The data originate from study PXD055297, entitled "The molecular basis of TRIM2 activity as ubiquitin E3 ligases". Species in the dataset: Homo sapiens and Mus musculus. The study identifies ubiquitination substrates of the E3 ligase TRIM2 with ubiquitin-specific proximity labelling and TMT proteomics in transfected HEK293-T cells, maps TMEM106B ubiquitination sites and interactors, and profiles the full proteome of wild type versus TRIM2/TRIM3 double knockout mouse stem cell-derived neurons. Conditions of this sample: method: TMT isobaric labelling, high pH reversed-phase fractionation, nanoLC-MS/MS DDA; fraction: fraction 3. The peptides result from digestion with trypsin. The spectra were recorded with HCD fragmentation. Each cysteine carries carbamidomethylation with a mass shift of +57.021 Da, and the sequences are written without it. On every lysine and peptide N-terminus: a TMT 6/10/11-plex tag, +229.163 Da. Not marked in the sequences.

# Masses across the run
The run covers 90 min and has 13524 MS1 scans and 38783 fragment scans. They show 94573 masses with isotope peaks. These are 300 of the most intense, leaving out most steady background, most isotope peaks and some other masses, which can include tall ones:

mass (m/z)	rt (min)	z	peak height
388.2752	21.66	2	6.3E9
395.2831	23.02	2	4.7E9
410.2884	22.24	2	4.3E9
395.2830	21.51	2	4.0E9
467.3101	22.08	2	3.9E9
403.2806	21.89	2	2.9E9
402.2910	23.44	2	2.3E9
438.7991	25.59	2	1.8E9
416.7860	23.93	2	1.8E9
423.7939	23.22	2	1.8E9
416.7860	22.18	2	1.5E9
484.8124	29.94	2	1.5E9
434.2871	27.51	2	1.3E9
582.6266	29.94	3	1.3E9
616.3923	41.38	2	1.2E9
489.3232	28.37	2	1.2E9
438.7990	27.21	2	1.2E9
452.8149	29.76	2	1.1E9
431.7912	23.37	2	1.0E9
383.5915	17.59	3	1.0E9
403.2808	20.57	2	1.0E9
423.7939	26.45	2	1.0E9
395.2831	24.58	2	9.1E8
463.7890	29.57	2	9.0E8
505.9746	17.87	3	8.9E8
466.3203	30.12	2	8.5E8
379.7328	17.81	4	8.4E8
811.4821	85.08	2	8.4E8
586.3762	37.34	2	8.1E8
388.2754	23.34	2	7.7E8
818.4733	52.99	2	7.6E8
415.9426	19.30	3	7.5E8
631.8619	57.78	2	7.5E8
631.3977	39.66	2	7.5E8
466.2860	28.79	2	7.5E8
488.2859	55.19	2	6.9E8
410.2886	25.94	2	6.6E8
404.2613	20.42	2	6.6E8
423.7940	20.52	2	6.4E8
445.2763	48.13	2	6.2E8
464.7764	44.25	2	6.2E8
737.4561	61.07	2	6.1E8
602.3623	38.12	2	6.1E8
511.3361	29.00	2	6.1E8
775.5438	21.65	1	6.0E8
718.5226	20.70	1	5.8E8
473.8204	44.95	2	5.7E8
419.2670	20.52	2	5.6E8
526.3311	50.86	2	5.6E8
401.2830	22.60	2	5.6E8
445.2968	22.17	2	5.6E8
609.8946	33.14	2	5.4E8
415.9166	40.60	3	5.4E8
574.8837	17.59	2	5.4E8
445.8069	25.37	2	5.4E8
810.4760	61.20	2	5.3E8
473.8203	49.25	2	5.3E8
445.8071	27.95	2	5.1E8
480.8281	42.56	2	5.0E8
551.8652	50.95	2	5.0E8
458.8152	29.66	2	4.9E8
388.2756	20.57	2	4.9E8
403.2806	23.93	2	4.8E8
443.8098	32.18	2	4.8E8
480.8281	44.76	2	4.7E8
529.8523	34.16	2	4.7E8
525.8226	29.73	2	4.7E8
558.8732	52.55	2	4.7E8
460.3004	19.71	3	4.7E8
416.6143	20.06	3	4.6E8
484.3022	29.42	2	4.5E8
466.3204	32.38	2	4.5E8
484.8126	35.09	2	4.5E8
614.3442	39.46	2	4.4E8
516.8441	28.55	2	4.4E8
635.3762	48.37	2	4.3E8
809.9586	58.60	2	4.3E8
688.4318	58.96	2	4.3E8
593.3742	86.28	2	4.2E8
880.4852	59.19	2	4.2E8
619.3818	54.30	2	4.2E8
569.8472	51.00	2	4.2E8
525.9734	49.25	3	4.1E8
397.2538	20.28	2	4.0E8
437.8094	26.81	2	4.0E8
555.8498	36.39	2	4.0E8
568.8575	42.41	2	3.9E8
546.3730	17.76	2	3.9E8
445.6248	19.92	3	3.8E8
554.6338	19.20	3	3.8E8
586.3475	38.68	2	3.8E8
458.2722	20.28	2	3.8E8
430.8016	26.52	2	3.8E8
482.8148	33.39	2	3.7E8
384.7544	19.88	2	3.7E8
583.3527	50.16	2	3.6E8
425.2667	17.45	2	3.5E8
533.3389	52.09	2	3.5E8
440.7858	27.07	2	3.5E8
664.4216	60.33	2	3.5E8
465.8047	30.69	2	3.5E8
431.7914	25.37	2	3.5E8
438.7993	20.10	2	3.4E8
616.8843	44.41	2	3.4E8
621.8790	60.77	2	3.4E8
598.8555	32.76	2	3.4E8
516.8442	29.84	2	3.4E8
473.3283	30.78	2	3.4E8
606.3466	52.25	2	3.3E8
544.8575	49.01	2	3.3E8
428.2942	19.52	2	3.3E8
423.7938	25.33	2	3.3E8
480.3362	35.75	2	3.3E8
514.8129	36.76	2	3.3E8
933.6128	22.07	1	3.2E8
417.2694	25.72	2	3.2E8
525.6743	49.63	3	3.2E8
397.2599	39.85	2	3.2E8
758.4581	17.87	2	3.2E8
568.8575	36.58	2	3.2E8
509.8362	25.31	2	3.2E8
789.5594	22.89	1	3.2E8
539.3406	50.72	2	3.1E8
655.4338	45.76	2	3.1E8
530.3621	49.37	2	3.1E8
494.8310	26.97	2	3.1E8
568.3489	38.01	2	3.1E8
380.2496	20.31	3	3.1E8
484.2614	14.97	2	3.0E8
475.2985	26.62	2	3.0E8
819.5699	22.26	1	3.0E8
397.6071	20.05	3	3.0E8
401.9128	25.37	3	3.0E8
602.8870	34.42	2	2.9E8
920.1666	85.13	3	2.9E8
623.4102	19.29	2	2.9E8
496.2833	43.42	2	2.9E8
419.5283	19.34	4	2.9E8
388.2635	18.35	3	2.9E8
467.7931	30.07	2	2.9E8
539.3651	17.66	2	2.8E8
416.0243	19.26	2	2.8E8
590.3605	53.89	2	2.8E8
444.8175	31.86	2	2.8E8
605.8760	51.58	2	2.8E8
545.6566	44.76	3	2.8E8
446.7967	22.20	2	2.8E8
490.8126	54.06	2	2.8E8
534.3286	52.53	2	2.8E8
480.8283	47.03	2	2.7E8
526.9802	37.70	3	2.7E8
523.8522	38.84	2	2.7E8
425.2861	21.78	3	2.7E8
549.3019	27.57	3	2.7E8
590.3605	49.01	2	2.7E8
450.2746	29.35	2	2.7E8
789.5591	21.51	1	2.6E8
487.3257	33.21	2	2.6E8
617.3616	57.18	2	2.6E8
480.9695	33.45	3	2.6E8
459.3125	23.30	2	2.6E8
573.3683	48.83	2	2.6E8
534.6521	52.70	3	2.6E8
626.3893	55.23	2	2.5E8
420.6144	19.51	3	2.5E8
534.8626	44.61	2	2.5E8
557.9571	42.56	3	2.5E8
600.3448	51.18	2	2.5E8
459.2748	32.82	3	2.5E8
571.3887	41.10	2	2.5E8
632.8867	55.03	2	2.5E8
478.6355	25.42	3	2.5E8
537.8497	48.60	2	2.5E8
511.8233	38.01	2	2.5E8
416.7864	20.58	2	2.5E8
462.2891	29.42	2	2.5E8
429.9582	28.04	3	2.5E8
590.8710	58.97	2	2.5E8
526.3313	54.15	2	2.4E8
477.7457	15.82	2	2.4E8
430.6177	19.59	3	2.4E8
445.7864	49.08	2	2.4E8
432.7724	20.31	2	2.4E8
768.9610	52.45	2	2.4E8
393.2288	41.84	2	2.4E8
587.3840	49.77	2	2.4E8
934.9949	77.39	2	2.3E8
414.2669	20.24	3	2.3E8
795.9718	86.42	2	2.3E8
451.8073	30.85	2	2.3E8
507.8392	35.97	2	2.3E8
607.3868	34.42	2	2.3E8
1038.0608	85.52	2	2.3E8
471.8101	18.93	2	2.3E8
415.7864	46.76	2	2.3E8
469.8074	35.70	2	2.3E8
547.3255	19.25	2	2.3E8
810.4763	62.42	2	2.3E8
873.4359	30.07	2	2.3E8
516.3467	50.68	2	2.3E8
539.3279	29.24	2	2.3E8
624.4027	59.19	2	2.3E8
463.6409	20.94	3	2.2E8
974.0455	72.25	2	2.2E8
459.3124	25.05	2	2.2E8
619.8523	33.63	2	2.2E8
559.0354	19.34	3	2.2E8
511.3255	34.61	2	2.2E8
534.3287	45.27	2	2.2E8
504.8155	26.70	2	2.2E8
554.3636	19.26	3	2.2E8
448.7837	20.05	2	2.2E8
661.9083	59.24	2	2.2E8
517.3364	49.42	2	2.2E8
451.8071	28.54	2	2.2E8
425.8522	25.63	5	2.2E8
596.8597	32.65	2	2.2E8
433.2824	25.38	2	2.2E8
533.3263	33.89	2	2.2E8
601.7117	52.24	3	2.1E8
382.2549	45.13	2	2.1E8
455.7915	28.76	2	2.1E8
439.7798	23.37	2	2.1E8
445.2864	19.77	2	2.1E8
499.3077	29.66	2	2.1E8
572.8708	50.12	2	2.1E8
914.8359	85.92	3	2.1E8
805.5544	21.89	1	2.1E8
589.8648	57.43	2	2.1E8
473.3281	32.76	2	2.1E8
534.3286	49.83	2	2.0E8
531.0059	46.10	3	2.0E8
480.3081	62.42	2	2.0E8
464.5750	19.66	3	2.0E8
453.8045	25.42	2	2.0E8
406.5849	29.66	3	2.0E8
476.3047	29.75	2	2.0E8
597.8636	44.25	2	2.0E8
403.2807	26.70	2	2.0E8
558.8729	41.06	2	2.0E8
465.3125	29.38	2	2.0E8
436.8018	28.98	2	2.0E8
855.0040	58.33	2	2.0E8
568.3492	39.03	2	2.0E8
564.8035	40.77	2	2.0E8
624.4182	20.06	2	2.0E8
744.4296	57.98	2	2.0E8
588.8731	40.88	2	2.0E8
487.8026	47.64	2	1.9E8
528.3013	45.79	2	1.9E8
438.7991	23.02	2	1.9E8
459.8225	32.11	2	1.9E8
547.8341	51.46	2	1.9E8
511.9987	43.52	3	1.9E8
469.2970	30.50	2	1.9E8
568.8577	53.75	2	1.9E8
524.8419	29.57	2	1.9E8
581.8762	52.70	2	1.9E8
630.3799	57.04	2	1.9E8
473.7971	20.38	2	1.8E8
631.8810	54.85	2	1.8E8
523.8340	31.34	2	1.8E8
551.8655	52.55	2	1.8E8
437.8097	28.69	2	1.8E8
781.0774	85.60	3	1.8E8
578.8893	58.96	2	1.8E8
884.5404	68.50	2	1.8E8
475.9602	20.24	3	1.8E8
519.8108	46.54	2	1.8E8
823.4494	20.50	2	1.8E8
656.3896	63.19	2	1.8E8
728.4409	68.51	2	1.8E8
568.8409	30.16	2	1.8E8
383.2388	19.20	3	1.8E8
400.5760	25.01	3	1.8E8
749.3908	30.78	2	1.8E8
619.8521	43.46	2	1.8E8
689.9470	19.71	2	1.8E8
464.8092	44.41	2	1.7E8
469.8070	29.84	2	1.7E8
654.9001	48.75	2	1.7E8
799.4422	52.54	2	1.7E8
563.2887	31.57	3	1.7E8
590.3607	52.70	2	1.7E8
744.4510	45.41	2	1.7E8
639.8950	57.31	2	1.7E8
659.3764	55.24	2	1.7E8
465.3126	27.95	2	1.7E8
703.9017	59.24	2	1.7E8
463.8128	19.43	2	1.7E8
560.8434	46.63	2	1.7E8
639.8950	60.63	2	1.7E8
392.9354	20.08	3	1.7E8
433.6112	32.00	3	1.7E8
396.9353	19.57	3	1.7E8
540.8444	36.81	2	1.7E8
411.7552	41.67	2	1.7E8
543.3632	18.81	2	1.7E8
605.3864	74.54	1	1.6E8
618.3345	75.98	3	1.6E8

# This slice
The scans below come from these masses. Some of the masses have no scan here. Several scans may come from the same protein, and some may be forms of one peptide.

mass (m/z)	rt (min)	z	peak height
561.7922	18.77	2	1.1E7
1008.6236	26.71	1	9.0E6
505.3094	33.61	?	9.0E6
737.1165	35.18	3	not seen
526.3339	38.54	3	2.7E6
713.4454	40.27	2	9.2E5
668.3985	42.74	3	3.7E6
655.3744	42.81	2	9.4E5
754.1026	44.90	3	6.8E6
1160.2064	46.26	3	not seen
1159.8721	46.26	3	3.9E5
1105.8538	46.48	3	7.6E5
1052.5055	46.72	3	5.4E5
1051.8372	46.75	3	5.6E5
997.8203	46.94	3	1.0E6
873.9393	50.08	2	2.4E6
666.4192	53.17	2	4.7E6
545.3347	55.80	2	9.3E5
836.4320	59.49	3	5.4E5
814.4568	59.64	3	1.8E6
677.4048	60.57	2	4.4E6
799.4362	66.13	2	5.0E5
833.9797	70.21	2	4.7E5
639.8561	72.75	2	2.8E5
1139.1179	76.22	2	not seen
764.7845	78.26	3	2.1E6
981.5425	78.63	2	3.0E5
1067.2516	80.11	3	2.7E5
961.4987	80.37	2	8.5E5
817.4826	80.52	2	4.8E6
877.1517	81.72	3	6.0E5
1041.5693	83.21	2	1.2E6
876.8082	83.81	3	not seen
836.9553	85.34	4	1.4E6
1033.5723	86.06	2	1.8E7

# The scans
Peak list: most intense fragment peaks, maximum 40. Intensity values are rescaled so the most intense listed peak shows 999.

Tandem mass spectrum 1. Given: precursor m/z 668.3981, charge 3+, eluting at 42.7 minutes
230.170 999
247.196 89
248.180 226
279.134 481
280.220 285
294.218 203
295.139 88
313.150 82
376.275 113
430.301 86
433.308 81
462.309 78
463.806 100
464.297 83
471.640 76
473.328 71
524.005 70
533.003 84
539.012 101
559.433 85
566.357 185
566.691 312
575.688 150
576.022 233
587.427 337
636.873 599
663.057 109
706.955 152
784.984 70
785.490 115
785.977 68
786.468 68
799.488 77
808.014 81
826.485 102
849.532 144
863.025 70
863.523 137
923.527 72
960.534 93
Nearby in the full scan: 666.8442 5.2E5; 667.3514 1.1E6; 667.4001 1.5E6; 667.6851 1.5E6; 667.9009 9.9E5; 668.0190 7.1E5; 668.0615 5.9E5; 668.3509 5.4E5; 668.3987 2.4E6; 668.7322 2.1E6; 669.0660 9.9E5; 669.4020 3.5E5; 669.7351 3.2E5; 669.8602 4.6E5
Interpretation: KPLEEKPSQPY (prob. 55%) / none of these (prob. 45%)
Source protein: FAT atypical cadherin 1 (Fat1, A0A1L1SQU7), if the peptide is right
Assignments: tag ion = 230.17, y2 = 279.13, b1 = 587.43, b1++ = 294.22, b6++ = 706.96, b9++ iso1 = 863.52, internal PLEEK = 826.49, b4++ = 463.81, internal PSQ-H2O = 295.14, a1 = 559.43, internal PSQ = 313.15, b9++ = 863.03

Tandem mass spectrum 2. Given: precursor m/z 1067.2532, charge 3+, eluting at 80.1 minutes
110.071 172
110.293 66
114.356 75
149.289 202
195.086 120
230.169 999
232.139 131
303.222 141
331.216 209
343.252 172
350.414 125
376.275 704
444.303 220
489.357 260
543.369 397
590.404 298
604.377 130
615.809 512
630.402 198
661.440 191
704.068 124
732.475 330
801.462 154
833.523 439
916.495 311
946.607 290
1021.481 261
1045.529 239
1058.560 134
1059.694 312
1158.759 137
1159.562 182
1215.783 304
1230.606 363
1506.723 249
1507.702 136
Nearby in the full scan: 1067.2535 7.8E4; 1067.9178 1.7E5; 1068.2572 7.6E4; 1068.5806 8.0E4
Interpretation: TIVSGNDENAFEVNQHGVLLTAATIK (prob. 99%)
Source protein: FAT atypical cadherin 1 (Fat1, A0A1L1SQU7)
Assignments: tag ion = 230.17, y1 = 376.28, y6 = 833.52, b3 = 543.37, b10 = 1230.61, y5 = 732.48, y8 = 1059.69, b7 = 916.50, y10 = 1215.78, y3 = 590.40, y7 = 946.61, b17++ = 1021.48, y2 = 489.36, b12 = 1506.72, b8 = 1045.53, b2 = 444.30, b1 = 331.22, b4 = 630.40, y4 = 661.44, b9 = 1159.56, imm. H = 110.07, b6 = 801.46, a1 = 303.22, y9 = 1158.76, internal HG = 195.09

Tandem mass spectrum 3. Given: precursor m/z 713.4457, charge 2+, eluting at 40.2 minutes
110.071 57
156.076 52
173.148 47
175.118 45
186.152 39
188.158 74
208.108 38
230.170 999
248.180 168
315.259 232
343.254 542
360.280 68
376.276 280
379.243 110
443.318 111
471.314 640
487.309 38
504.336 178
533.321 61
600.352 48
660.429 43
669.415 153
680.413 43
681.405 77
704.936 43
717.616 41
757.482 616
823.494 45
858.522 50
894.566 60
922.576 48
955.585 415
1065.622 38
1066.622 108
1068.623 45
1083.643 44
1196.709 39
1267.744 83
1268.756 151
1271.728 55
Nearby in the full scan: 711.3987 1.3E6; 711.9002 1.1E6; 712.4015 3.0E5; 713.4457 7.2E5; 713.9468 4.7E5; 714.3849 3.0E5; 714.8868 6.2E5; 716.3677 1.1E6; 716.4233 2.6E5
Interpretation: LQPTPGVQK (prob. 99%)
Source protein: Ectopic P granules protein 5 homolog (Epg5, Q80TA9)
Assignments: tag ion = 230.17, b2 = 471.31, y5 = 757.48, b1 = 343.25, y7 = 955.59, y1 = 376.28, a1 = 315.26, y2 = 504.34, b4 = 669.42, a2 = 443.32, y5++ = 379.24, y8-NH3 = 1066.62, y8-H2O++ = 533.32, y6 = 858.52, b6 = 823.49, y8 = 1083.64, p-NH3++ = 704.94, y4 = 660.43, y2-NH3 = 487.31, y8-H2O = 1065.62

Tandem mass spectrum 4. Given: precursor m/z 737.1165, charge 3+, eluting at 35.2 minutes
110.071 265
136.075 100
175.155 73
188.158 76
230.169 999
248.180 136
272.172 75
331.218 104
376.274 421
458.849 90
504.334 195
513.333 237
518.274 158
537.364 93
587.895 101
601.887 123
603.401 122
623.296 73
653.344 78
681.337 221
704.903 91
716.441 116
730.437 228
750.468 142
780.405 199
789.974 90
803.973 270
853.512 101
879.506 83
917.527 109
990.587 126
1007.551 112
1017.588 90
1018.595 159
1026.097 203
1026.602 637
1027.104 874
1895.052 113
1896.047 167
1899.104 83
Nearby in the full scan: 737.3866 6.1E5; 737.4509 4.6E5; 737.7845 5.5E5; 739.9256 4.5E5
Interpretation: KKEEQEFVQK (prob. 99%)
Source protein: a variant or close relative of STE20-like serine/threonine-protein kinase (Slk, O54988)
Assignments: tag ion = 230.17, y1 = 376.27, b7++ = 803.97, b6++ = 730.44, y2 = 504.33, y4 = 750.47, b4++ = 601.89, y3 = 603.40, b9++ = 917.53, b8++ = 853.51, b3++ = 537.36, y5 = 879.51

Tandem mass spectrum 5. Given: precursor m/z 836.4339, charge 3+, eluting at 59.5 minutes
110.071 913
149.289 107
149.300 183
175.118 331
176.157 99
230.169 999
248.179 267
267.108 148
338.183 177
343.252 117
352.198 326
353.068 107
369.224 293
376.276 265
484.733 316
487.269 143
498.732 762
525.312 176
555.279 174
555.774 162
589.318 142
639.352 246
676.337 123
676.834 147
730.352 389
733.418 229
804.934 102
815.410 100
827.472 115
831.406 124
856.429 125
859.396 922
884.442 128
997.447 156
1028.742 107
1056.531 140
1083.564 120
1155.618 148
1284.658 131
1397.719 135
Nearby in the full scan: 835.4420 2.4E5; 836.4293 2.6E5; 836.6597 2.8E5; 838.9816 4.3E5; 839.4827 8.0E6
Interpretation: EQQDEHILEVTVTDN(+0.98)GVPPR via the M+1 peak (prob. 55%) / EQQDEHILEVTVTDNGVPPR via the M+2 peak (prob. 35%)
Deamidation and a 13C precursor both add about 1 Da.
Source protein: FAT atypical cadherin 1 (Fat1, A0A1L1SQU7)
Assignments (best match): tag ion = 230.17, b5 = 859.40, imm. H = 110.07, b6++ = 498.73, b4 = 730.35, y1 = 175.12, y3-NH3 = 352.20, y3 = 369.22, y5 = 525.31, b7++ = 555.28, internal EH = 267.11, y11 = 1155.62, b9++ iso1 = 676.83, b2 = 487.27, y10 = 1056.53, y13 = 1397.72, y12 = 1284.66, y8 = 856.43, a5 = 831.41, b9++ = 676.34

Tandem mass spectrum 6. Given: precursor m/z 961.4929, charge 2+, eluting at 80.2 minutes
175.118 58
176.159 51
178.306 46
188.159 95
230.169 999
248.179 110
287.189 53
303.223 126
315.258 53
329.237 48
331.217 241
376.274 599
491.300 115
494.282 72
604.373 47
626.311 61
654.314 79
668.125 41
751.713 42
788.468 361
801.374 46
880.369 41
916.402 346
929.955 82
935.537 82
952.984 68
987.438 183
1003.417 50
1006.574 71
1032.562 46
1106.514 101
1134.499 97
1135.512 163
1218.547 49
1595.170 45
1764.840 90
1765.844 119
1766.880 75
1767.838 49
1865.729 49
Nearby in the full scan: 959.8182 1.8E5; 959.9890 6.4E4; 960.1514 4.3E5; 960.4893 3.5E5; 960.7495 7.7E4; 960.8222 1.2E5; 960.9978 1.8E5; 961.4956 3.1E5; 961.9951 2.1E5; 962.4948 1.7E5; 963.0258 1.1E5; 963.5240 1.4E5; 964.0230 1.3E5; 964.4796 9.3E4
Interpretation: TYCFDAFPSIDK (prob. 99%)
Source protein: Alpha/beta hydrolase domain-containing protein 17C (Abhd17c, Q8VCV1)
Assignments: tag ion = 230.17, y1 = 376.27, y5 = 788.47, b5 = 916.40, b1 = 331.22, b6 = 987.44, a1 = 303.22, y2 = 491.30, a7 = 1106.51, b7 = 1134.50, y6 = 935.54, b3 = 654.31, b2 = 494.28, y7 = 1006.57, p-NH3++ = 952.98, a3 = 626.31, b4 = 801.37

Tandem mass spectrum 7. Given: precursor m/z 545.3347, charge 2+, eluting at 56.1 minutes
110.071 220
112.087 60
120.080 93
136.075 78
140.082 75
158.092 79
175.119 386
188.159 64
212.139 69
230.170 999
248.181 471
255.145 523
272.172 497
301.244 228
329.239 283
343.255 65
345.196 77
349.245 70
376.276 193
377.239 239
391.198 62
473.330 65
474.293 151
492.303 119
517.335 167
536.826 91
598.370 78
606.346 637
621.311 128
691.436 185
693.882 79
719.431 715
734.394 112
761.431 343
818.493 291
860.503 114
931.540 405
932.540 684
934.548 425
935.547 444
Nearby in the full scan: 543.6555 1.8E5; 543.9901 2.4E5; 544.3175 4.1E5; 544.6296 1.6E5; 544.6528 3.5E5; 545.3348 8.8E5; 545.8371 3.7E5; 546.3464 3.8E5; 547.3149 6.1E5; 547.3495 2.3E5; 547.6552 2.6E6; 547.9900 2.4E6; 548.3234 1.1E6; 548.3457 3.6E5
Interpretation: VYNIPVR (prob. 70%) / VYNIVPR (prob. 25%)
Two adjacent residues could be the other way round.
Source protein: B-cell linker protein (Blnk, Q9QUN3), if the peptide is right
Assignments (best match): tag ion = 230.17, b4 = 719.43, b3 = 606.35, y1 = 175.12, y6 = 761.43, b1 = 329.24, a1 = 301.24, a4 = 691.44, b2-H2O = 474.29, b2 = 492.30, p-NH3++ = 536.83, y1-NH3 = 158.09, y5 = 598.37, imm. Y = 136.08, internal YNI = 391.20, imm. R-NH3 = 112.09

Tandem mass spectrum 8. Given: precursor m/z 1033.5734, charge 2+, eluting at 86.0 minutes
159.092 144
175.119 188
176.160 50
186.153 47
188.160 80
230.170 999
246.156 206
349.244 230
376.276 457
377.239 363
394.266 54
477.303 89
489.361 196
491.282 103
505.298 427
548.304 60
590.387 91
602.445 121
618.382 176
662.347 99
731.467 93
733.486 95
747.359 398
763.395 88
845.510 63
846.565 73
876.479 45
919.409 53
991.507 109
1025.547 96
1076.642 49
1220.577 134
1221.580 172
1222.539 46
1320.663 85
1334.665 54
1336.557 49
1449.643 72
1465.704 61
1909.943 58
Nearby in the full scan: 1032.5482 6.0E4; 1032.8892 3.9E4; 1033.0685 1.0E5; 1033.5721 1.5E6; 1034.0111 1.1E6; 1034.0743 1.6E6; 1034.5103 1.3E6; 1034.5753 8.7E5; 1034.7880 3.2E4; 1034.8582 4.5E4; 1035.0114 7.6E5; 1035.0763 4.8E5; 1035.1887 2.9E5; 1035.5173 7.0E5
Interpretation: FNGNTLDNDIMLIK (prob. 99%)
Source protein: Trypsin (P00761, Sus scrofa), a common contaminant
Assignments: tag ion = 230.17, y1 = 376.28, b1 = 377.24, a1 = 349.24, y2 = 489.36, b9 iso1 = 1221.58, b9 = 1220.58, y3 = 602.45, b7 = 991.51, b2 = 491.28, b4 = 662.35, y4 = 733.49, b5 = 763.40, y5 = 846.57, b3 = 548.30, b6 = 876.48

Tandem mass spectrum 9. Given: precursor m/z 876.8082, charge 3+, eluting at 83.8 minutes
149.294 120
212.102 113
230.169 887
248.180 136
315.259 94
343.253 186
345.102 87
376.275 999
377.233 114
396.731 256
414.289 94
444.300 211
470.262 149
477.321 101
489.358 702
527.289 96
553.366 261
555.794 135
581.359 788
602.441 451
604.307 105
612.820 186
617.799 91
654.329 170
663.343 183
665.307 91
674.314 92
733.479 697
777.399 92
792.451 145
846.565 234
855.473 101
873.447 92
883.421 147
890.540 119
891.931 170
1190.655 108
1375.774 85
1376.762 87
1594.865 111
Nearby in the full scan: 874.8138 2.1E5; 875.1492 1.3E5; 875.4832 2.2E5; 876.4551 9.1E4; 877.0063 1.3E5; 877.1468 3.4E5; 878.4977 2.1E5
Compared with scan 8, the neutral mass is about 562.27 Da heavier. Recurring here: that scan's y1, y2, y3, y4 and y5.
Interpretation: ITHPNFNGNTLDNDIMLIK (prob. 99%)
Source protein: Trypsin (P00761, Sus scrofa), a common contaminant
Assignments: y1 = 376.28, tag ion = 230.17, b3 = 581.36, y2 = 489.36, y4 = 733.48, y3 = 602.44, a3 = 553.37, b5++ = 396.73, y5 = 846.57, b2 = 444.30, b9++ = 612.82, b1 = 343.25, b10++ = 663.34, b14++ = 891.93, b10-H2O++ = 654.33, b6++ = 470.26, b14-NH3++ = 883.42, b5 = 792.45, b8++ = 555.79, internal PN = 212.10, y8 = 1190.66, b9-NH3++ = 604.31, b7++ = 527.29, a1 = 315.26, b12++ = 777.40, internal DND = 345.10

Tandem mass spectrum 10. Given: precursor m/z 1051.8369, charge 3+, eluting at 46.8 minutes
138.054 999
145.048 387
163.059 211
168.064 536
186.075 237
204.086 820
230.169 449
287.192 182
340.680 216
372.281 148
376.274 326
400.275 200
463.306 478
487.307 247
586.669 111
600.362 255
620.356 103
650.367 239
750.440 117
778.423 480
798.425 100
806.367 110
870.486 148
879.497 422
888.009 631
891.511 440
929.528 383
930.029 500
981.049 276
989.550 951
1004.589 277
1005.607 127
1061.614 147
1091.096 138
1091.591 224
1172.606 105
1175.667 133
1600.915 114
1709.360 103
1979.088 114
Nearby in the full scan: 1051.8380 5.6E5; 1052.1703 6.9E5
Interpretation: GISYQLIGNHSK carrying about 1378 Da of N-glycan of unsettled composition (prob. 90%)
Source protein: FAT atypical cadherin 1 (Fat1, A0A1L1SQU7)
Assignments: ox HexNAc fragment = 138.05, Y1++ = 989.55, ox HexNAc = 204.09, Y0++ = 888.01, ox HexNAc-2H2O = 168.06, b5 = 778.42, y2 = 463.31, tag ion = 230.17, b6 = 891.51, y1 = 376.27, b7 = 1004.59, y3 = 600.36, b3 = 487.31, b4 = 650.37, ox HexNAc-H2O = 186.08, Y2++ iso1 = 1091.59, b2 = 400.28, b1 = 287.19, a2 = 372.28, b8 = 1061.61, Y2++ = 1091.10, b9 = 1175.67

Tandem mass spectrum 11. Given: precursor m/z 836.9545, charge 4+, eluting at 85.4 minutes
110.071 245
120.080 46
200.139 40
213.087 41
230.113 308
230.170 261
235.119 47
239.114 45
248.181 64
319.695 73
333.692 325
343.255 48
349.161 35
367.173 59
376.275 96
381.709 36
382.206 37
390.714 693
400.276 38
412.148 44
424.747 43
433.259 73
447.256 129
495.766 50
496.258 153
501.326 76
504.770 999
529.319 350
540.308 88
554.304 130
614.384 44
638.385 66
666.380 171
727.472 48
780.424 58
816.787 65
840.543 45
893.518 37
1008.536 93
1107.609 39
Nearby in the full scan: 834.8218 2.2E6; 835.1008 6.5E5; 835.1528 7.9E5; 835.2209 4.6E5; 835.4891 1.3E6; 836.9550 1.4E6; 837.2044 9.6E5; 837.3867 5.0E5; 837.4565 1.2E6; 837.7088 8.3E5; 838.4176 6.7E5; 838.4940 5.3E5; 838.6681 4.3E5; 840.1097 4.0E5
Interpretation: LGEHNIDVLEGNEQFINAAKIITHPN (prob. 90%)
Source protein: Trypsin (P00761, Sus scrofa), a common contaminant
Assignments: b7++ = 504.77, b5++ = 390.71, b3 = 529.32, b4++ = 333.69, y2 = 230.11, tag ion = 230.17, imm. H = 110.07, b4 = 666.38, b7-NH3++ = 496.26, b8++ = 554.30, b6++ = 447.26, b7 = 1008.54, a3 = 501.33, a4 = 638.39, y3 = 367.17, b5 = 780.42, b7-H2O++ = 495.77, b1 = 343.26, internal HP = 235.12, imm. F = 120.08, internal TH = 239.11, internal NAAK = 614.38, y2-NH3 = 213.09, b8 = 1107.61, b2 = 400.28, b5-NH3++ = 382.21, b5-H2O++ = 381.71, y3-H2O = 349.16

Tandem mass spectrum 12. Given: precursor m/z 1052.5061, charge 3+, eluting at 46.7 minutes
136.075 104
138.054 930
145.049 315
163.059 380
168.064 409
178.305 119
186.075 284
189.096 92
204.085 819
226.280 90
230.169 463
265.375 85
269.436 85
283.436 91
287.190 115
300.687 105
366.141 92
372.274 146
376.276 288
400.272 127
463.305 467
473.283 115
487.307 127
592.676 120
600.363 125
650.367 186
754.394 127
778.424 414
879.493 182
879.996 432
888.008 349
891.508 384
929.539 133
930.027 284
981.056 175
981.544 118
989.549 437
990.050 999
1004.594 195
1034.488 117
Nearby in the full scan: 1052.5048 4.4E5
Interpretation: GISYQLIGN(+1378.48)HSK via the M+2 peak (prob. 90%)
Source protein: FAT atypical cadherin 1 (Fat1, A0A1L1SQU7)
Assignments: Y1++ iso1 = 990.05, ox HexNAc fragment = 138.05, ox HexNAc = 204.09, y2 = 463.31, tag ion = 230.17, Y1++ = 989.55, b5 = 778.42, ox HexNAc-2H2O = 168.06, b6 = 891.51, Y0++ = 888.01, y1 = 376.28, ox HexNAc-H2O = 186.08, b7 = 1004.59, b4 = 650.37, b2 = 400.27, b3 = 487.31, y5-NH3 = 754.39, y3 = 600.36, b1 = 287.19, y3++ = 300.69, imm. Y = 136.08, ox HexHexNAc = 366.14

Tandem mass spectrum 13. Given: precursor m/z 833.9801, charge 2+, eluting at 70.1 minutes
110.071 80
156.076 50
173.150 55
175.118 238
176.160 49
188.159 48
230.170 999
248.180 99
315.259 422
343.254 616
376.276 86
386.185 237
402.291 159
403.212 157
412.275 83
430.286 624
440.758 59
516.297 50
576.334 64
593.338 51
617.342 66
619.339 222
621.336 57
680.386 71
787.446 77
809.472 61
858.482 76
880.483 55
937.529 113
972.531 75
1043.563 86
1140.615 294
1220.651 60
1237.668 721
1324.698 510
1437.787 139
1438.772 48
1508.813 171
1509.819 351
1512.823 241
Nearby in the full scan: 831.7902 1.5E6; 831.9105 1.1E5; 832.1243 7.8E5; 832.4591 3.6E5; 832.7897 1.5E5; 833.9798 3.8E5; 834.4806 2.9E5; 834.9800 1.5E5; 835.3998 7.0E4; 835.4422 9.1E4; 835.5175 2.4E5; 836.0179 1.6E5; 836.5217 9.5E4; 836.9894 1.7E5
Interpretation: none found

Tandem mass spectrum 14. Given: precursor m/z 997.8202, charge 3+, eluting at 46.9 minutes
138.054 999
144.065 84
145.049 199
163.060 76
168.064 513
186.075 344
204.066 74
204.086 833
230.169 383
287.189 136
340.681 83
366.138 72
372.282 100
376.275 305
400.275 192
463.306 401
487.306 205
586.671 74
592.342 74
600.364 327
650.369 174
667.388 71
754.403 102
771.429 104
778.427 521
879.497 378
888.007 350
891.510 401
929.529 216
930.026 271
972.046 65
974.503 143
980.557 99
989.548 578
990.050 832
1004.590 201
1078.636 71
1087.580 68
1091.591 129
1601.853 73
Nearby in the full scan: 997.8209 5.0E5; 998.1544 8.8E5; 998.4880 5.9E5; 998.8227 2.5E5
Interpretation: GISYQLIGN(+1216.42)HSK (prob. 90%)
Source protein: FAT atypical cadherin 1 (Fat1, A0A1L1SQU7)
Assignments: ox HexNAc fragment = 138.05, ox HexNAc = 204.09, Y1++ iso1 = 990.05, Y1++ = 989.55, b5 = 778.43, ox HexNAc-2H2O = 168.06, y2 = 463.31, b6 = 891.51, tag ion = 230.17, Y0++ = 888.01, ox HexNAc-H2O = 186.08, y3 = 600.36, y1 = 376.28, b3 = 487.31, b7 = 1004.59, b2 = 400.28, b4 = 650.37, b1 = 287.19, y5 = 771.43, y5-NH3 = 754.40, a2 = 372.28, ox HexNAc fragment = 144.07, Y0+++ = 592.34, ox HexHexNAc = 366.14

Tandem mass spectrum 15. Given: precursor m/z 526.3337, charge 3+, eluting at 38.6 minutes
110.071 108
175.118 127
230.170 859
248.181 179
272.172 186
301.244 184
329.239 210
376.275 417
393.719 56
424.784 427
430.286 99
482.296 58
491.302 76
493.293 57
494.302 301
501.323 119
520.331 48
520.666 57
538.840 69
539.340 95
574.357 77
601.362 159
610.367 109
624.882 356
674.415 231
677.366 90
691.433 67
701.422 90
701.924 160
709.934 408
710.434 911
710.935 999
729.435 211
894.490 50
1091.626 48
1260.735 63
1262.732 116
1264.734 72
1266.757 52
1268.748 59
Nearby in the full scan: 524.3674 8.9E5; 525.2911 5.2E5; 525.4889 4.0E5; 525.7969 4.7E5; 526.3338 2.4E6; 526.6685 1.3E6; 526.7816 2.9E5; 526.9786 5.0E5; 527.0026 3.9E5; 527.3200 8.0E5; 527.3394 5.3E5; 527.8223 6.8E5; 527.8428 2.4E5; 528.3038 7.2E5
Interpretation: VTAIDKDK (prob. 50%) / VTALDKDK (prob. 50%)
The I/L forms fit the peaks equally well.
Source protein: FAT atypical cadherin 1 (Fat1, A0A1L1SQU7) (or a close relative)
Assignments (best match): tag ion = 230.17, y3++ = 424.78, y1 = 376.28, y7++ = 624.88, b5 = 729.44, b1 = 329.24, a1 = 301.24, b7++ = 601.36, b3 = 501.32, b2 = 430.29, y6++ = 574.36, y2 = 491.30, y5++ = 538.84, y4++ = 482.30, p-H2O+++ iso1 = 520.67, p-H2O+++ = 520.33

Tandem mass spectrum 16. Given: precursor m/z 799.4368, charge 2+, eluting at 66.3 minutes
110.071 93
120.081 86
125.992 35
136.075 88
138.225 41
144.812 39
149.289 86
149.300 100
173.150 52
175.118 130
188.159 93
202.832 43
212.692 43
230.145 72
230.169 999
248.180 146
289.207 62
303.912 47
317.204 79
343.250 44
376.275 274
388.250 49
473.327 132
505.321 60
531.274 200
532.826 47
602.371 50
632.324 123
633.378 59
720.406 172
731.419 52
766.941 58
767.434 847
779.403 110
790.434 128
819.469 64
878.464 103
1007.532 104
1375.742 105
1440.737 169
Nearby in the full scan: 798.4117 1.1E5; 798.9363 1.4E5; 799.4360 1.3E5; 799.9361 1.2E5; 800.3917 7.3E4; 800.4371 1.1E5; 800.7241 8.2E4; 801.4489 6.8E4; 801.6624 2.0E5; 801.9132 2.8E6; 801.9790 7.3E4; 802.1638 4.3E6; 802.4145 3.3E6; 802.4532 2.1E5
Interpretation: WDTFVSQEK (prob. 99%)
Source protein: Adenylate kinase isoenzyme 5 (Ak5, Q920P5)
Assignments: tag ion = 230.17, y1 = 376.28, b2 = 531.27, y4 = 720.41, p-H2O++ = 790.43, b3 = 632.32, b4 = 779.40, b5 = 878.46, imm. F = 120.08, y5 = 819.47, y2 = 505.32, y3 = 633.38, a1 = 388.25

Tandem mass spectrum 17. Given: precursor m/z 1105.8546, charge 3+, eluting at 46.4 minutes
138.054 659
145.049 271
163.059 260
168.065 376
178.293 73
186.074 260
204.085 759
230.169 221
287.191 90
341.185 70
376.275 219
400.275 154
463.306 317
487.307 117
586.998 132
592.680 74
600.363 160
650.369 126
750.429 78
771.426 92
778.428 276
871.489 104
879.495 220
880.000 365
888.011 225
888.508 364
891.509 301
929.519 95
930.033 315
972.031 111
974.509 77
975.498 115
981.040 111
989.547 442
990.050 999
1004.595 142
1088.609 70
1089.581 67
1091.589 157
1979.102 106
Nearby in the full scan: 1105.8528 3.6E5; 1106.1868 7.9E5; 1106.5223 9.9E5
Interpretation: GISYQLIGN(+1540.53)HSK (prob. 90%)
Source protein: FAT atypical cadherin 1 (Fat1, A0A1L1SQU7)
Assignments: Y1++ iso1 = 990.05, ox HexNAc = 204.09, ox HexNAc fragment = 138.05, Y1++ = 989.55, ox HexNAc-2H2O = 168.07, Y0++ iso1 = 888.51, y2 = 463.31, b6 = 891.51, b5 = 778.43, ox HexNAc-H2O = 186.07, Y0++ = 888.01, tag ion = 230.17, y1 = 376.28, y3 = 600.36, b2 = 400.28, b7 = 1004.60, b4 = 650.37, b3 = 487.31, y5 = 771.43, b1 = 287.19, a5 = 750.43

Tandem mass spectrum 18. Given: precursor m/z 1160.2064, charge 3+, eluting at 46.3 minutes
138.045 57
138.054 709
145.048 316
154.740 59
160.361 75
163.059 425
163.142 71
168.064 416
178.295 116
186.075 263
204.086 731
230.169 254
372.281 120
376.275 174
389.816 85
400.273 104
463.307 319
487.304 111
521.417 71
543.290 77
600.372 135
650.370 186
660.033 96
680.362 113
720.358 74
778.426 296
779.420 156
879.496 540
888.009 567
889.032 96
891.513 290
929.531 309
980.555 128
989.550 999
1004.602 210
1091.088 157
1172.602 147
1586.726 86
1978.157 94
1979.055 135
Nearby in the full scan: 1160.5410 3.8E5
Interpretation: GISYQLIGN(+1702.58)HSK via the M+1 peak (prob. 90%)
Source protein: FAT atypical cadherin 1 (Fat1, A0A1L1SQU7)
Assignments: Y1++ = 989.55, ox HexNAc = 204.09, ox HexNAc fragment = 138.05, Y0++ = 888.01, ox HexNAc-2H2O = 168.06, y2 = 463.31, b5 = 778.43, b6 = 891.51, ox HexNAc-H2O = 186.08, tag ion = 230.17, b7 = 1004.60, b4 = 650.37, y1 = 376.28, Y2++ = 1091.09, y3 = 600.37, a2 = 372.28, b3 = 487.30, b2 = 400.27, Y1+++ = 660.03

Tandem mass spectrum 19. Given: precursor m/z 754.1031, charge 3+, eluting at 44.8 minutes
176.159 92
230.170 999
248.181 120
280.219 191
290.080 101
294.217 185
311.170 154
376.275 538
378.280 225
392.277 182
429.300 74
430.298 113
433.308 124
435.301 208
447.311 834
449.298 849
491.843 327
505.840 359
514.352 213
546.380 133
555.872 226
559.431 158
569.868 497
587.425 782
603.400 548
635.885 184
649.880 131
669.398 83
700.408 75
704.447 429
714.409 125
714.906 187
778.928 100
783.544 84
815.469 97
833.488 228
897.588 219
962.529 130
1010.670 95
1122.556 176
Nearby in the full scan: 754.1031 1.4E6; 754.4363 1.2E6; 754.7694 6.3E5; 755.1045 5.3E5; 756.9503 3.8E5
Interpretation: KPVNLQCEETGVAK (prob. 99%)
Source protein: FAT atypical cadherin 1 (Fat1, A0A1L1SQU7)
Assignments: tag ion = 230.17, b4++ = 449.30, y2 = 447.31, b1 = 587.43, y4 = 603.40, y1 = 376.28, b6++ = 569.87, y5 = 704.45, b5++ = 505.84, y6 = 833.49, b4 = 897.59, b8++ iso1 = 714.91, b1++ = 294.22, b3++ = 392.28, y8 = 1122.56, a1 = 559.43, internal PVN = 311.17, y3 = 546.38, b7++ = 649.88, y7 = 962.53, b8++ = 714.41, internal CE = 290.08, b9++ = 778.93, b5 = 1010.67, b3 = 783.54, y2-H2O = 429.30

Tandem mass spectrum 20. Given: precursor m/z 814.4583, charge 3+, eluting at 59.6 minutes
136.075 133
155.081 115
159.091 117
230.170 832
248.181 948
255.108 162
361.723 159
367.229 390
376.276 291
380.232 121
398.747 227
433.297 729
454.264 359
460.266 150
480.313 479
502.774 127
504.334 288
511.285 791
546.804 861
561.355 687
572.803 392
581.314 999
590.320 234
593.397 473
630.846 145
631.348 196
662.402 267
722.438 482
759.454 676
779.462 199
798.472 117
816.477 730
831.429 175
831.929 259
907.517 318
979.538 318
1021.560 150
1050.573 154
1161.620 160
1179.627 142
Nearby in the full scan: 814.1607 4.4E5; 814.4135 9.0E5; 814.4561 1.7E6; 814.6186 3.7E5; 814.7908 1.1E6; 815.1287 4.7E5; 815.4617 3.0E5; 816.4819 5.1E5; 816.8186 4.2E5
Interpretation: HLLEGQNASVLAYGPTGAGK (prob. 99%)
Source protein: Kinesin-like protein KIF22 (Kif22, Q3V300)
Assignments: b9-H2O++ = 581.31, b8++ = 546.80, tag ion = 230.17, b7++ = 511.29, y7 = 816.48, y2 = 433.30, y4 = 561.36, y6 = 759.45, b4 = 722.44, b2 = 480.31, b3 = 593.40, b1 = 367.23, b6++ = 454.26, b6 = 907.52, y8 = 979.54, y1 = 376.28, y3 = 504.33, y5 = 662.40, b9++ = 590.32, b5 = 779.46, b10-H2O++ iso1 = 631.35, b9-H2O = 1161.62, b4++ = 361.72, y9 = 1050.57, b7 = 1021.56, b10-H2O++ = 630.85, b9 = 1179.63, imm. Y = 136.08, b7-NH3++ = 502.77, y6++ = 380.23, y7-H2O = 798.47, internal GP = 155.08

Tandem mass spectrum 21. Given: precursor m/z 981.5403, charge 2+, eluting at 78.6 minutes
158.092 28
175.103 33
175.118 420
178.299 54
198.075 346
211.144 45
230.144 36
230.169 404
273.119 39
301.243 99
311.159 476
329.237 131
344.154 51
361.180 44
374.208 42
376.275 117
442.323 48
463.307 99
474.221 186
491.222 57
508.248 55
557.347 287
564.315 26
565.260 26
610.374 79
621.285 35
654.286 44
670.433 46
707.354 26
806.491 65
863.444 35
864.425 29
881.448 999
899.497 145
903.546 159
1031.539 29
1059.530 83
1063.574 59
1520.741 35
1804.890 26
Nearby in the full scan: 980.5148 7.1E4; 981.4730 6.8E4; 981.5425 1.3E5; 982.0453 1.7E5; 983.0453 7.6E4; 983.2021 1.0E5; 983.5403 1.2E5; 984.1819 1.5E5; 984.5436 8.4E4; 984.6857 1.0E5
Interpretation: VIDINDCPPVFSK (prob. 99%)
Source protein: FAT atypical cadherin 1 (Fat1, A0A1L1SQU7)
Assignments: tag ion = 230.17, b3 = 557.35, y6 = 903.55, b6 = 899.50, b1 = 329.24, y1 = 376.28, a1 = 301.24, y2 = 463.31, b7 = 1059.53, y3 = 610.37, y5 = 806.49, y7 = 1063.57, b2 = 442.32, b4 = 670.43, y11 = 1520.74, a7 = 1031.54

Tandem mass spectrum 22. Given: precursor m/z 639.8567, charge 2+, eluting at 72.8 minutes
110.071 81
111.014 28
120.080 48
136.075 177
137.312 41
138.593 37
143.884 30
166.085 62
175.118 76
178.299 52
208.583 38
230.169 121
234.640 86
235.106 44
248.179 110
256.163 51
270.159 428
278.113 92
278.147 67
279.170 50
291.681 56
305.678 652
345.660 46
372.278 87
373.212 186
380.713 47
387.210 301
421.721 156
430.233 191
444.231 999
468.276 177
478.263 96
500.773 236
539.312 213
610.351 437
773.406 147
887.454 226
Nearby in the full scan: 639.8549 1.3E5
Interpretation: THAAYNLLF (prob. 99%)
Source protein: BOS complex subunit NCLN (Ncln, Q8VCM8)
Assignments: b6++ = 444.23, b4++ = 305.68, b4 = 610.35, b5++ = 387.21, b7++ = 500.77, b6 = 887.45, b3 = 539.31, b2 = 468.28, imm. Y = 136.08, b5 = 773.41, tag ion = 230.17, internal YN = 278.11, imm. H = 110.07, y1 = 166.09, y2 = 279.17, imm. F = 120.08, internal AY = 235.11

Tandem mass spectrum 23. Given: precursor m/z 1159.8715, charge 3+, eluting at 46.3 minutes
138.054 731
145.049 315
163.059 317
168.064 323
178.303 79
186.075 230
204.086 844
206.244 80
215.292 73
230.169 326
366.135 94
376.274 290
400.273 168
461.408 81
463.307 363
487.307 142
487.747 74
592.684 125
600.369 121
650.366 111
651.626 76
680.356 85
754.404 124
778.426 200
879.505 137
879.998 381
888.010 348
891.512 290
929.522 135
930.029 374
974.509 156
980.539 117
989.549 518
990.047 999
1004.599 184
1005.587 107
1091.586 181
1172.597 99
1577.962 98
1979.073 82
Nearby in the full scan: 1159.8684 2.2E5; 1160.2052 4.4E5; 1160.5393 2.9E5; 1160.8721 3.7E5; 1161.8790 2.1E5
Interpretation: GISYQLIGN(+1702.58)HSK (prob. 90%)
Source protein: FAT atypical cadherin 1 (Fat1, A0A1L1SQU7)
Assignments: Y1++ iso1 = 990.05, ox HexNAc = 204.09, ox HexNAc fragment = 138.05, Y1++ = 989.55, y2 = 463.31, Y0++ = 888.01, tag ion = 230.17, ox HexNAc-2H2O = 168.06, y1 = 376.27, b6 = 891.51, ox HexNAc-H2O = 186.08, b5 = 778.43, b7 = 1004.60, b2 = 400.27, b3 = 487.31, y5-NH3 = 754.40, y3 = 600.37, b4 = 650.37, ox HexHexNAc = 366.14

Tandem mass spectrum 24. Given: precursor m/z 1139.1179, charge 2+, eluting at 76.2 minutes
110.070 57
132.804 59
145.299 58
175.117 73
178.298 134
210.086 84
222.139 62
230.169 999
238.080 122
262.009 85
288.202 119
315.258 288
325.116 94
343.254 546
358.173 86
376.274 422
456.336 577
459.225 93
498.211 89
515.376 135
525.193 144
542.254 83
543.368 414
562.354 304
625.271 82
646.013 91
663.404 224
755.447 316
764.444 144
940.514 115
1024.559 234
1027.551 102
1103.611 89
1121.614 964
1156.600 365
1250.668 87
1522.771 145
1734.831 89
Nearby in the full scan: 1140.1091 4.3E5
Interpretation: LLSPDGQSEPPYTTWK (prob. 99%)
Source protein: Nocturnin (Noct, O35710)
Assignments: tag ion = 230.17, y7 = 1121.61, b2 = 456.34, b1 = 343.25, y1 = 376.27, b3 = 543.37, b9 = 1156.60, b5 = 755.45, y2 = 562.35, a1 = 315.26, y6 = 1024.56, y3 = 663.40, y11 = 1522.77, y4 = 764.44, a3 = 515.38, b7 = 940.51, b8 = 1027.55, internal PPYT = 459.23, y7-H2O = 1103.61, y13 = 1734.83, y8 = 1250.67, internal PPY = 358.17

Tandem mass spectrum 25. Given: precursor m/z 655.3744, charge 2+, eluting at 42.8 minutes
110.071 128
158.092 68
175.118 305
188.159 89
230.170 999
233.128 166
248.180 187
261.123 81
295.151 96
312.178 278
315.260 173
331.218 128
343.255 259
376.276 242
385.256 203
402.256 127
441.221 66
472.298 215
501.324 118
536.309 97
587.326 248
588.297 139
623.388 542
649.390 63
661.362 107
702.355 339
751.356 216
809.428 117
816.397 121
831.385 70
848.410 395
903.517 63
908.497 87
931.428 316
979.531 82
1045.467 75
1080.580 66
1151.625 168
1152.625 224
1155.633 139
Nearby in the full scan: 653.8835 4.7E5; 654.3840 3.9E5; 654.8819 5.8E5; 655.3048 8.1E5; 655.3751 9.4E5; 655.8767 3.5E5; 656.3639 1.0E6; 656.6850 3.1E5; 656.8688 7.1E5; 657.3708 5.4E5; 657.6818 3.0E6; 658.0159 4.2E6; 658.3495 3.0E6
Interpretation: TAVCLCK (prob. 99%)
Source protein: FAT atypical cadherin 1 (Fat1, A0A1L1SQU7)
Assignments: tag ion = 230.17, y1 = 376.28, b1 = 331.22, b2 = 402.26, b3 = 501.32, y4 = 809.43, b4 = 661.36, y2 = 536.31, y5 = 908.50, y6 = 979.53, y3 = 649.39

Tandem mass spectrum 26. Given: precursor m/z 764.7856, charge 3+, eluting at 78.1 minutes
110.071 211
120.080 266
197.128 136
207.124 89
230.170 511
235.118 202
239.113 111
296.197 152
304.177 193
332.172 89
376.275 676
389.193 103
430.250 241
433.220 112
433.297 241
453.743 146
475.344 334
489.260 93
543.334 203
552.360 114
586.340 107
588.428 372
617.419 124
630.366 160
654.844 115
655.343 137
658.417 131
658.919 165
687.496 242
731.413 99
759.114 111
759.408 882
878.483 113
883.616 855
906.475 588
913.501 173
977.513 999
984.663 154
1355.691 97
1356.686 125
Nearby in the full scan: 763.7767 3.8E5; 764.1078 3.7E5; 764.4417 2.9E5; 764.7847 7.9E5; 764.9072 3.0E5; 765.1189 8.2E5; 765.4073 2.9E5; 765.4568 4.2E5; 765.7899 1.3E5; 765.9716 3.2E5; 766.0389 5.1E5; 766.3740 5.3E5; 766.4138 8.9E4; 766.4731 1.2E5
Interpretation: AEISEFAPPHTPVVLVK (prob. 99%)
Source protein: FAT atypical cadherin 1 (Fat1, A0A1L1SQU7)
Assignments: b7 = 977.51, b5 = 759.41, y6 = 883.62, y1 = 376.28, b6 = 906.48, tag ion = 230.17, y3 = 588.43, y2 = 475.34, imm. F = 120.08, y4 = 687.50, b2 = 430.25, imm. H = 110.07, b3 = 543.33, internal PH = 235.12, y10++ iso1 = 658.92, b4 = 630.37, y7 = 984.66, internal PVV = 296.20, b10++ iso1 = 655.34, internal PV = 197.13, y10++ = 658.42, b10++ = 654.84, y8-H2O++ = 552.36, a6 = 878.48, internal PPHT = 433.22, p-NH3+++ = 759.11, internal HT = 239.11, a5 = 731.41, internal PH-CO = 207.12, internal PPH = 332.17

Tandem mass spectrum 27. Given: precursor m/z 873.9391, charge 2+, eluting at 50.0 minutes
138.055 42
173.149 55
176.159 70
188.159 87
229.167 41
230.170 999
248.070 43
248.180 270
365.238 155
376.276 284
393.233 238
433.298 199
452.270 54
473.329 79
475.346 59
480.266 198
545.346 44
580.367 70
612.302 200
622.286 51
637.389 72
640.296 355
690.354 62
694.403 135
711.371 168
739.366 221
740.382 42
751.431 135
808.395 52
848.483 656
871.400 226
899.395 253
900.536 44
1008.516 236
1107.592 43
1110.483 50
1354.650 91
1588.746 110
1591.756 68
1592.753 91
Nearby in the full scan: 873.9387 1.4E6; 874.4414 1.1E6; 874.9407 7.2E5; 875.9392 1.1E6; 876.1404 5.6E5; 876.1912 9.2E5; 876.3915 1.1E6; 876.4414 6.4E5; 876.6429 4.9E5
Interpretation: YSCVCPGGGFGK (prob. 99%)
Source protein: FAT atypical cadherin 1 (Fat1, A0A1L1SQU7)
Assignments: tag ion = 230.17, y7 = 848.48, b3 = 640.30, y1 = 376.28, b5 = 899.40, b1 = 393.23, y8 = 1008.52, a5 = 871.40, b4 = 739.37, a3 = 612.30, y2 = 433.30, b2 = 480.27, a4 = 711.37, a1 = 365.24, y6 = 751.43, y5 = 694.40, y11 = 1354.65, y4 = 637.39, y3 = 580.37, a2 = 452.27, b3-H2O = 622.29, b8 = 1110.48, internal SC = 248.07, y9 = 1107.59

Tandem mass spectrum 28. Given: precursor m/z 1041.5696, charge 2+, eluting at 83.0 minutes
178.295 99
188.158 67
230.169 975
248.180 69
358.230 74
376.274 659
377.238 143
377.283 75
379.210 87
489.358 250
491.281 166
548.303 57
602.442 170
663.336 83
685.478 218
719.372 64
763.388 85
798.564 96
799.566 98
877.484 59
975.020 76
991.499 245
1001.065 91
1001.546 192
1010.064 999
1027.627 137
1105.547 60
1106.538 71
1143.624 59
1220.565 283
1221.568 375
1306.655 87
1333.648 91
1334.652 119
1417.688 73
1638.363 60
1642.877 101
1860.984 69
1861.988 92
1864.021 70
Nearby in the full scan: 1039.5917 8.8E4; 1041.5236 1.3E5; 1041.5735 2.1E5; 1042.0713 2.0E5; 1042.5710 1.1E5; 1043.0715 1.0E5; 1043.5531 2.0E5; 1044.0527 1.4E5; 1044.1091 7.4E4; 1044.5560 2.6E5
Relative to scan 8, this peptide measures about 15.99 Da heavier. The peaks in common include scan 8's b2, b3, b5, b7, b9, y1, y2 and y3.
Interpretation: FNGNTLDNDIM(+15.99)LIK (prob. 99%)
Source protein: Trypsin (P00761, Sus scrofa), a common contaminant
Assignments: tag ion = 230.17, y1 = 376.27, b9 iso1 = 1221.57, b9 = 1220.57, y2 = 489.36, b7 = 991.50, y4-CH4SO = 685.48, y3 = 602.44, b2 = 491.28, b1 = 377.24, y7-CH4SO = 1027.63, b10 iso1 = 1334.65, y5-CH4SO iso1 = 799.57, y5-CH4SO = 798.56, b10 = 1333.65, b5 = 763.39, b8 = 1105.55, b3 = 548.30

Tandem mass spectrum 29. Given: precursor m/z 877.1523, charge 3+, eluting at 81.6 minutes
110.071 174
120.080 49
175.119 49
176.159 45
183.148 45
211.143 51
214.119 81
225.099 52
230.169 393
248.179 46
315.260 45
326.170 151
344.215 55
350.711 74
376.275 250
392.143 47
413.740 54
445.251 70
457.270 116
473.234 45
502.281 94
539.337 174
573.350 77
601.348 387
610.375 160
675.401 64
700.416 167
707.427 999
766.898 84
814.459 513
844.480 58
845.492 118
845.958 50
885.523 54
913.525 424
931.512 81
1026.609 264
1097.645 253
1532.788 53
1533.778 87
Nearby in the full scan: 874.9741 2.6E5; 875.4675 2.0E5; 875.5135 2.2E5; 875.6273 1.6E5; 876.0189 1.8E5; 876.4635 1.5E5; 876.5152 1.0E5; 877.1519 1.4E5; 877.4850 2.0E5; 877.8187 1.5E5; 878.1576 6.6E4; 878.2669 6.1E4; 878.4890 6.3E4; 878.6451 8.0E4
Interpretation: NTGVVNVIAPLDFESHPAYK (prob. 99%)
Source protein: FAT atypical cadherin 1 (Fat1, A0A1L1SQU7)
Assignments: y4 = 707.43, b6 = 814.46, b7 = 913.53, tag ion = 230.17, b4 = 601.35, b8 = 1026.61, b9 = 1097.65, y1 = 376.28, imm. H = 110.07, y2 = 539.34, b5 = 700.42, y3 = 610.38, internal PLD = 326.17, b3 = 502.28, y11++ = 766.90, internal VN = 214.12, y6 = 931.51, a4 = 573.35, y5 = 844.48, b1 = 344.22, y11 = 1532.79, internal SH = 225.10, internal PL = 211.14, imm. F = 120.08, internal DFE = 392.14, internal PLDF = 473.23, internal PL-CO = 183.15

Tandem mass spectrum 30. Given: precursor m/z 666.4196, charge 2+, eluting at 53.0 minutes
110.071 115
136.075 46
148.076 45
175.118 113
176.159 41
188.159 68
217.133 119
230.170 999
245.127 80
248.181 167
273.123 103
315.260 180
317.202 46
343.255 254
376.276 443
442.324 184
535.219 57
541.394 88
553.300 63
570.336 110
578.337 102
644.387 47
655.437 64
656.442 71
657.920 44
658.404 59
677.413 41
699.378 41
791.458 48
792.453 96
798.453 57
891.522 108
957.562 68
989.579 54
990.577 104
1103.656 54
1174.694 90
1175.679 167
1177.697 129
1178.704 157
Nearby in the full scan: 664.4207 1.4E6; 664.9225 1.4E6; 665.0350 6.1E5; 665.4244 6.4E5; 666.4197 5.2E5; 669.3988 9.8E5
Interpretation: IVVNVSDK (prob. 99%)
Source protein: FAT atypical cadherin 1 (Fat1, A0A1L1SQU7)
Assignments: tag ion = 230.17, y1 = 376.28, b1 = 343.26, b2 = 442.32, a1 = 315.26, y3 = 578.34, b3 = 541.39, b4 = 655.44, y7 = 989.58, y5 = 791.46, y4 = 677.41

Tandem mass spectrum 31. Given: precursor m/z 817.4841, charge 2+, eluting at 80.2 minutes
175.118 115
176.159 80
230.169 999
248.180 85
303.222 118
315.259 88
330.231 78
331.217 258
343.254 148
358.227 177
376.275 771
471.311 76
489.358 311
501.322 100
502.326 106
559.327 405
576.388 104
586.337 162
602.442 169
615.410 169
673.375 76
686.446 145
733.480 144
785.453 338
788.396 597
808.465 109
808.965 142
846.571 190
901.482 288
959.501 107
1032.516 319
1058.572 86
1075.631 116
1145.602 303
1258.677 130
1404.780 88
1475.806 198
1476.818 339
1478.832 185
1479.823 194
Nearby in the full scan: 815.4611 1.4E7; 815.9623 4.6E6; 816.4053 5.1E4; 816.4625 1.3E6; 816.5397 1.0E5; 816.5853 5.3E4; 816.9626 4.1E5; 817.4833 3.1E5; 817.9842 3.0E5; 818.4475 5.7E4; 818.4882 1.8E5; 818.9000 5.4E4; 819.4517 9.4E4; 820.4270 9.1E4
Compared with scan 8, this peptide measures about 432.18 Da lighter. Shared peaks include that scan's y1, y2, y3, y4 and y5. Moved by the same mass: that scan's b5 to 331.22 (b1 here), b7 to 559.33 (b3 here), b9 to 788.40 (b5 here).
Interpretation: TLDNDIMLIK (prob. 99%)
Source protein: Trypsin (P00761, Sus scrofa) (or a close relative), a common contaminant
Assignments: tag ion = 230.17, y1 = 376.28, b5 = 788.40, b3 = 559.33, b7 = 1032.52, y2 = 489.36, b8 = 1145.60, b6 = 901.48, b1 = 331.22, y5 = 846.57, y3 = 602.44, y4 = 733.48, p-NH3++ = 808.97, b9 = 1258.68, a1 = 303.22, y7 = 1075.63, b4 = 673.38

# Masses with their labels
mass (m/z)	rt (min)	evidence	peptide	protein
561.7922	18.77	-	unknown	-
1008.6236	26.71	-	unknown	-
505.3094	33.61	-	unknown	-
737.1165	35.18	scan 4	KKEEQEFVQK	a variant or close relative of Slk
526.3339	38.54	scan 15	VTAIDKDK (I or L uncertain)	Fat1 (or a close relative)
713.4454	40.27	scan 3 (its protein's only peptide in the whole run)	LQPTPGVQK	Epg5 (rests on one peptide)
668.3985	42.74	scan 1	KPLEEKPSQPY (uncertain)	Fat1, if the peptide is right
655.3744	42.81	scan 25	TAVCLCK	Fat1
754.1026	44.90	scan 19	KPVNLQCEETGVAK	Fat1
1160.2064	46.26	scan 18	GISYQLIGN(+1702.58)HSK via the M+1 peak	Fat1
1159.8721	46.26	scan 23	GISYQLIGN(+1702.58)HSK	Fat1
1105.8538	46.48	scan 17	GISYQLIGN(+1540.53)HSK	Fat1
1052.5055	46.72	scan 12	GISYQLIGN(+1378.48)HSK via the M+2 peak	Fat1
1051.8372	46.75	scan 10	GISYQLIGNHSK plus an N-glycan near 1378 Da; its composition is open	Fat1
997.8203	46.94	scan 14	GISYQLIGN(+1216.42)HSK	Fat1
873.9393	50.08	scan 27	YSCVCPGGGFGK	Fat1
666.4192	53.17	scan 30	IVVNVSDK	Fat1
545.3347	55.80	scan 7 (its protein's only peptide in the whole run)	VYNIPVR (uncertain)	Blnk, if the peptide is right (rests on one peptide)
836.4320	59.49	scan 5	EQQDEHILEVTVTDN(+0.98)GVPPR via the M+1 peak (uncertain)	Fat1
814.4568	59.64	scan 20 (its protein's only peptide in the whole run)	HLLEGQNASVLAYGPTGAGK	Kif22 (rests on one peptide)
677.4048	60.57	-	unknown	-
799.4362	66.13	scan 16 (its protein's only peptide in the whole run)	WDTFVSQEK	Ak5 (rests on one peptide)
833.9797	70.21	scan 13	unknown	-
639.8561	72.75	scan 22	THAAYNLLF	Ncln
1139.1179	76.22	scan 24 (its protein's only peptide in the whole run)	LLSPDGQSEPPYTTWK	Noct (rests on one peptide)
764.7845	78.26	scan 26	AEISEFAPPHTPVVLVK	Fat1
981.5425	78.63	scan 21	VIDINDCPPVFSK	Fat1
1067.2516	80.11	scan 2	TIVSGNDENAFEVNQHGVLLTAATIK	Fat1
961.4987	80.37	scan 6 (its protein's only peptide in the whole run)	TYCFDAFPSIDK	Abhd17c (rests on one peptide)
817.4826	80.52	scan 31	TLDNDIMLIK	Trypsin (P00761) of Sus scrofa (or a close relative), a contaminant
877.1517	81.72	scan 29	NTGVVNVIAPLDFESHPAYK	Fat1
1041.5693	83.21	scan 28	FNGNTLDNDIM(+15.99)LIK	Trypsin (P00761) of Sus scrofa, a contaminant
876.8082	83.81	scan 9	ITHPNFNGNTLDNDIMLIK	Trypsin (P00761) of Sus scrofa, a contaminant
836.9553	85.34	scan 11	LGEHNIDVLEGNEQFINAAKIITHPN	Trypsin (P00761) of Sus scrofa, a contaminant
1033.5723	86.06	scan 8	FNGNTLDNDIMLIK	Trypsin (P00761) of Sus scrofa, a contaminant

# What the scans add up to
- Scans 2, 5, 10, 12, 14, 15, 17, 18, 19, 21, 23, 25, 26, 27, 29 and 30: 11 peptides of FAT atypical cadherin 1 (Fat1, A0A1L1SQU7). These scans cover residues 375-391, 669-682, 1207-1226, 1573-1580, 1609-1616, 1894-1906, 2257-2276, 2342-2353, 3504-3529, 3802-3808 and 3839-3850 of its 4645 residues. 1 of the peptides could also come from a close relative. Scan 1 may belong here too.
- Scans 8, 9, 11, 28 and 31: 4 peptides of Trypsin (P00761, Sus scrofa), a common contaminant. These scans cover residues 58-97 of its 231 residues. 1 of the peptides could also come from a close relative.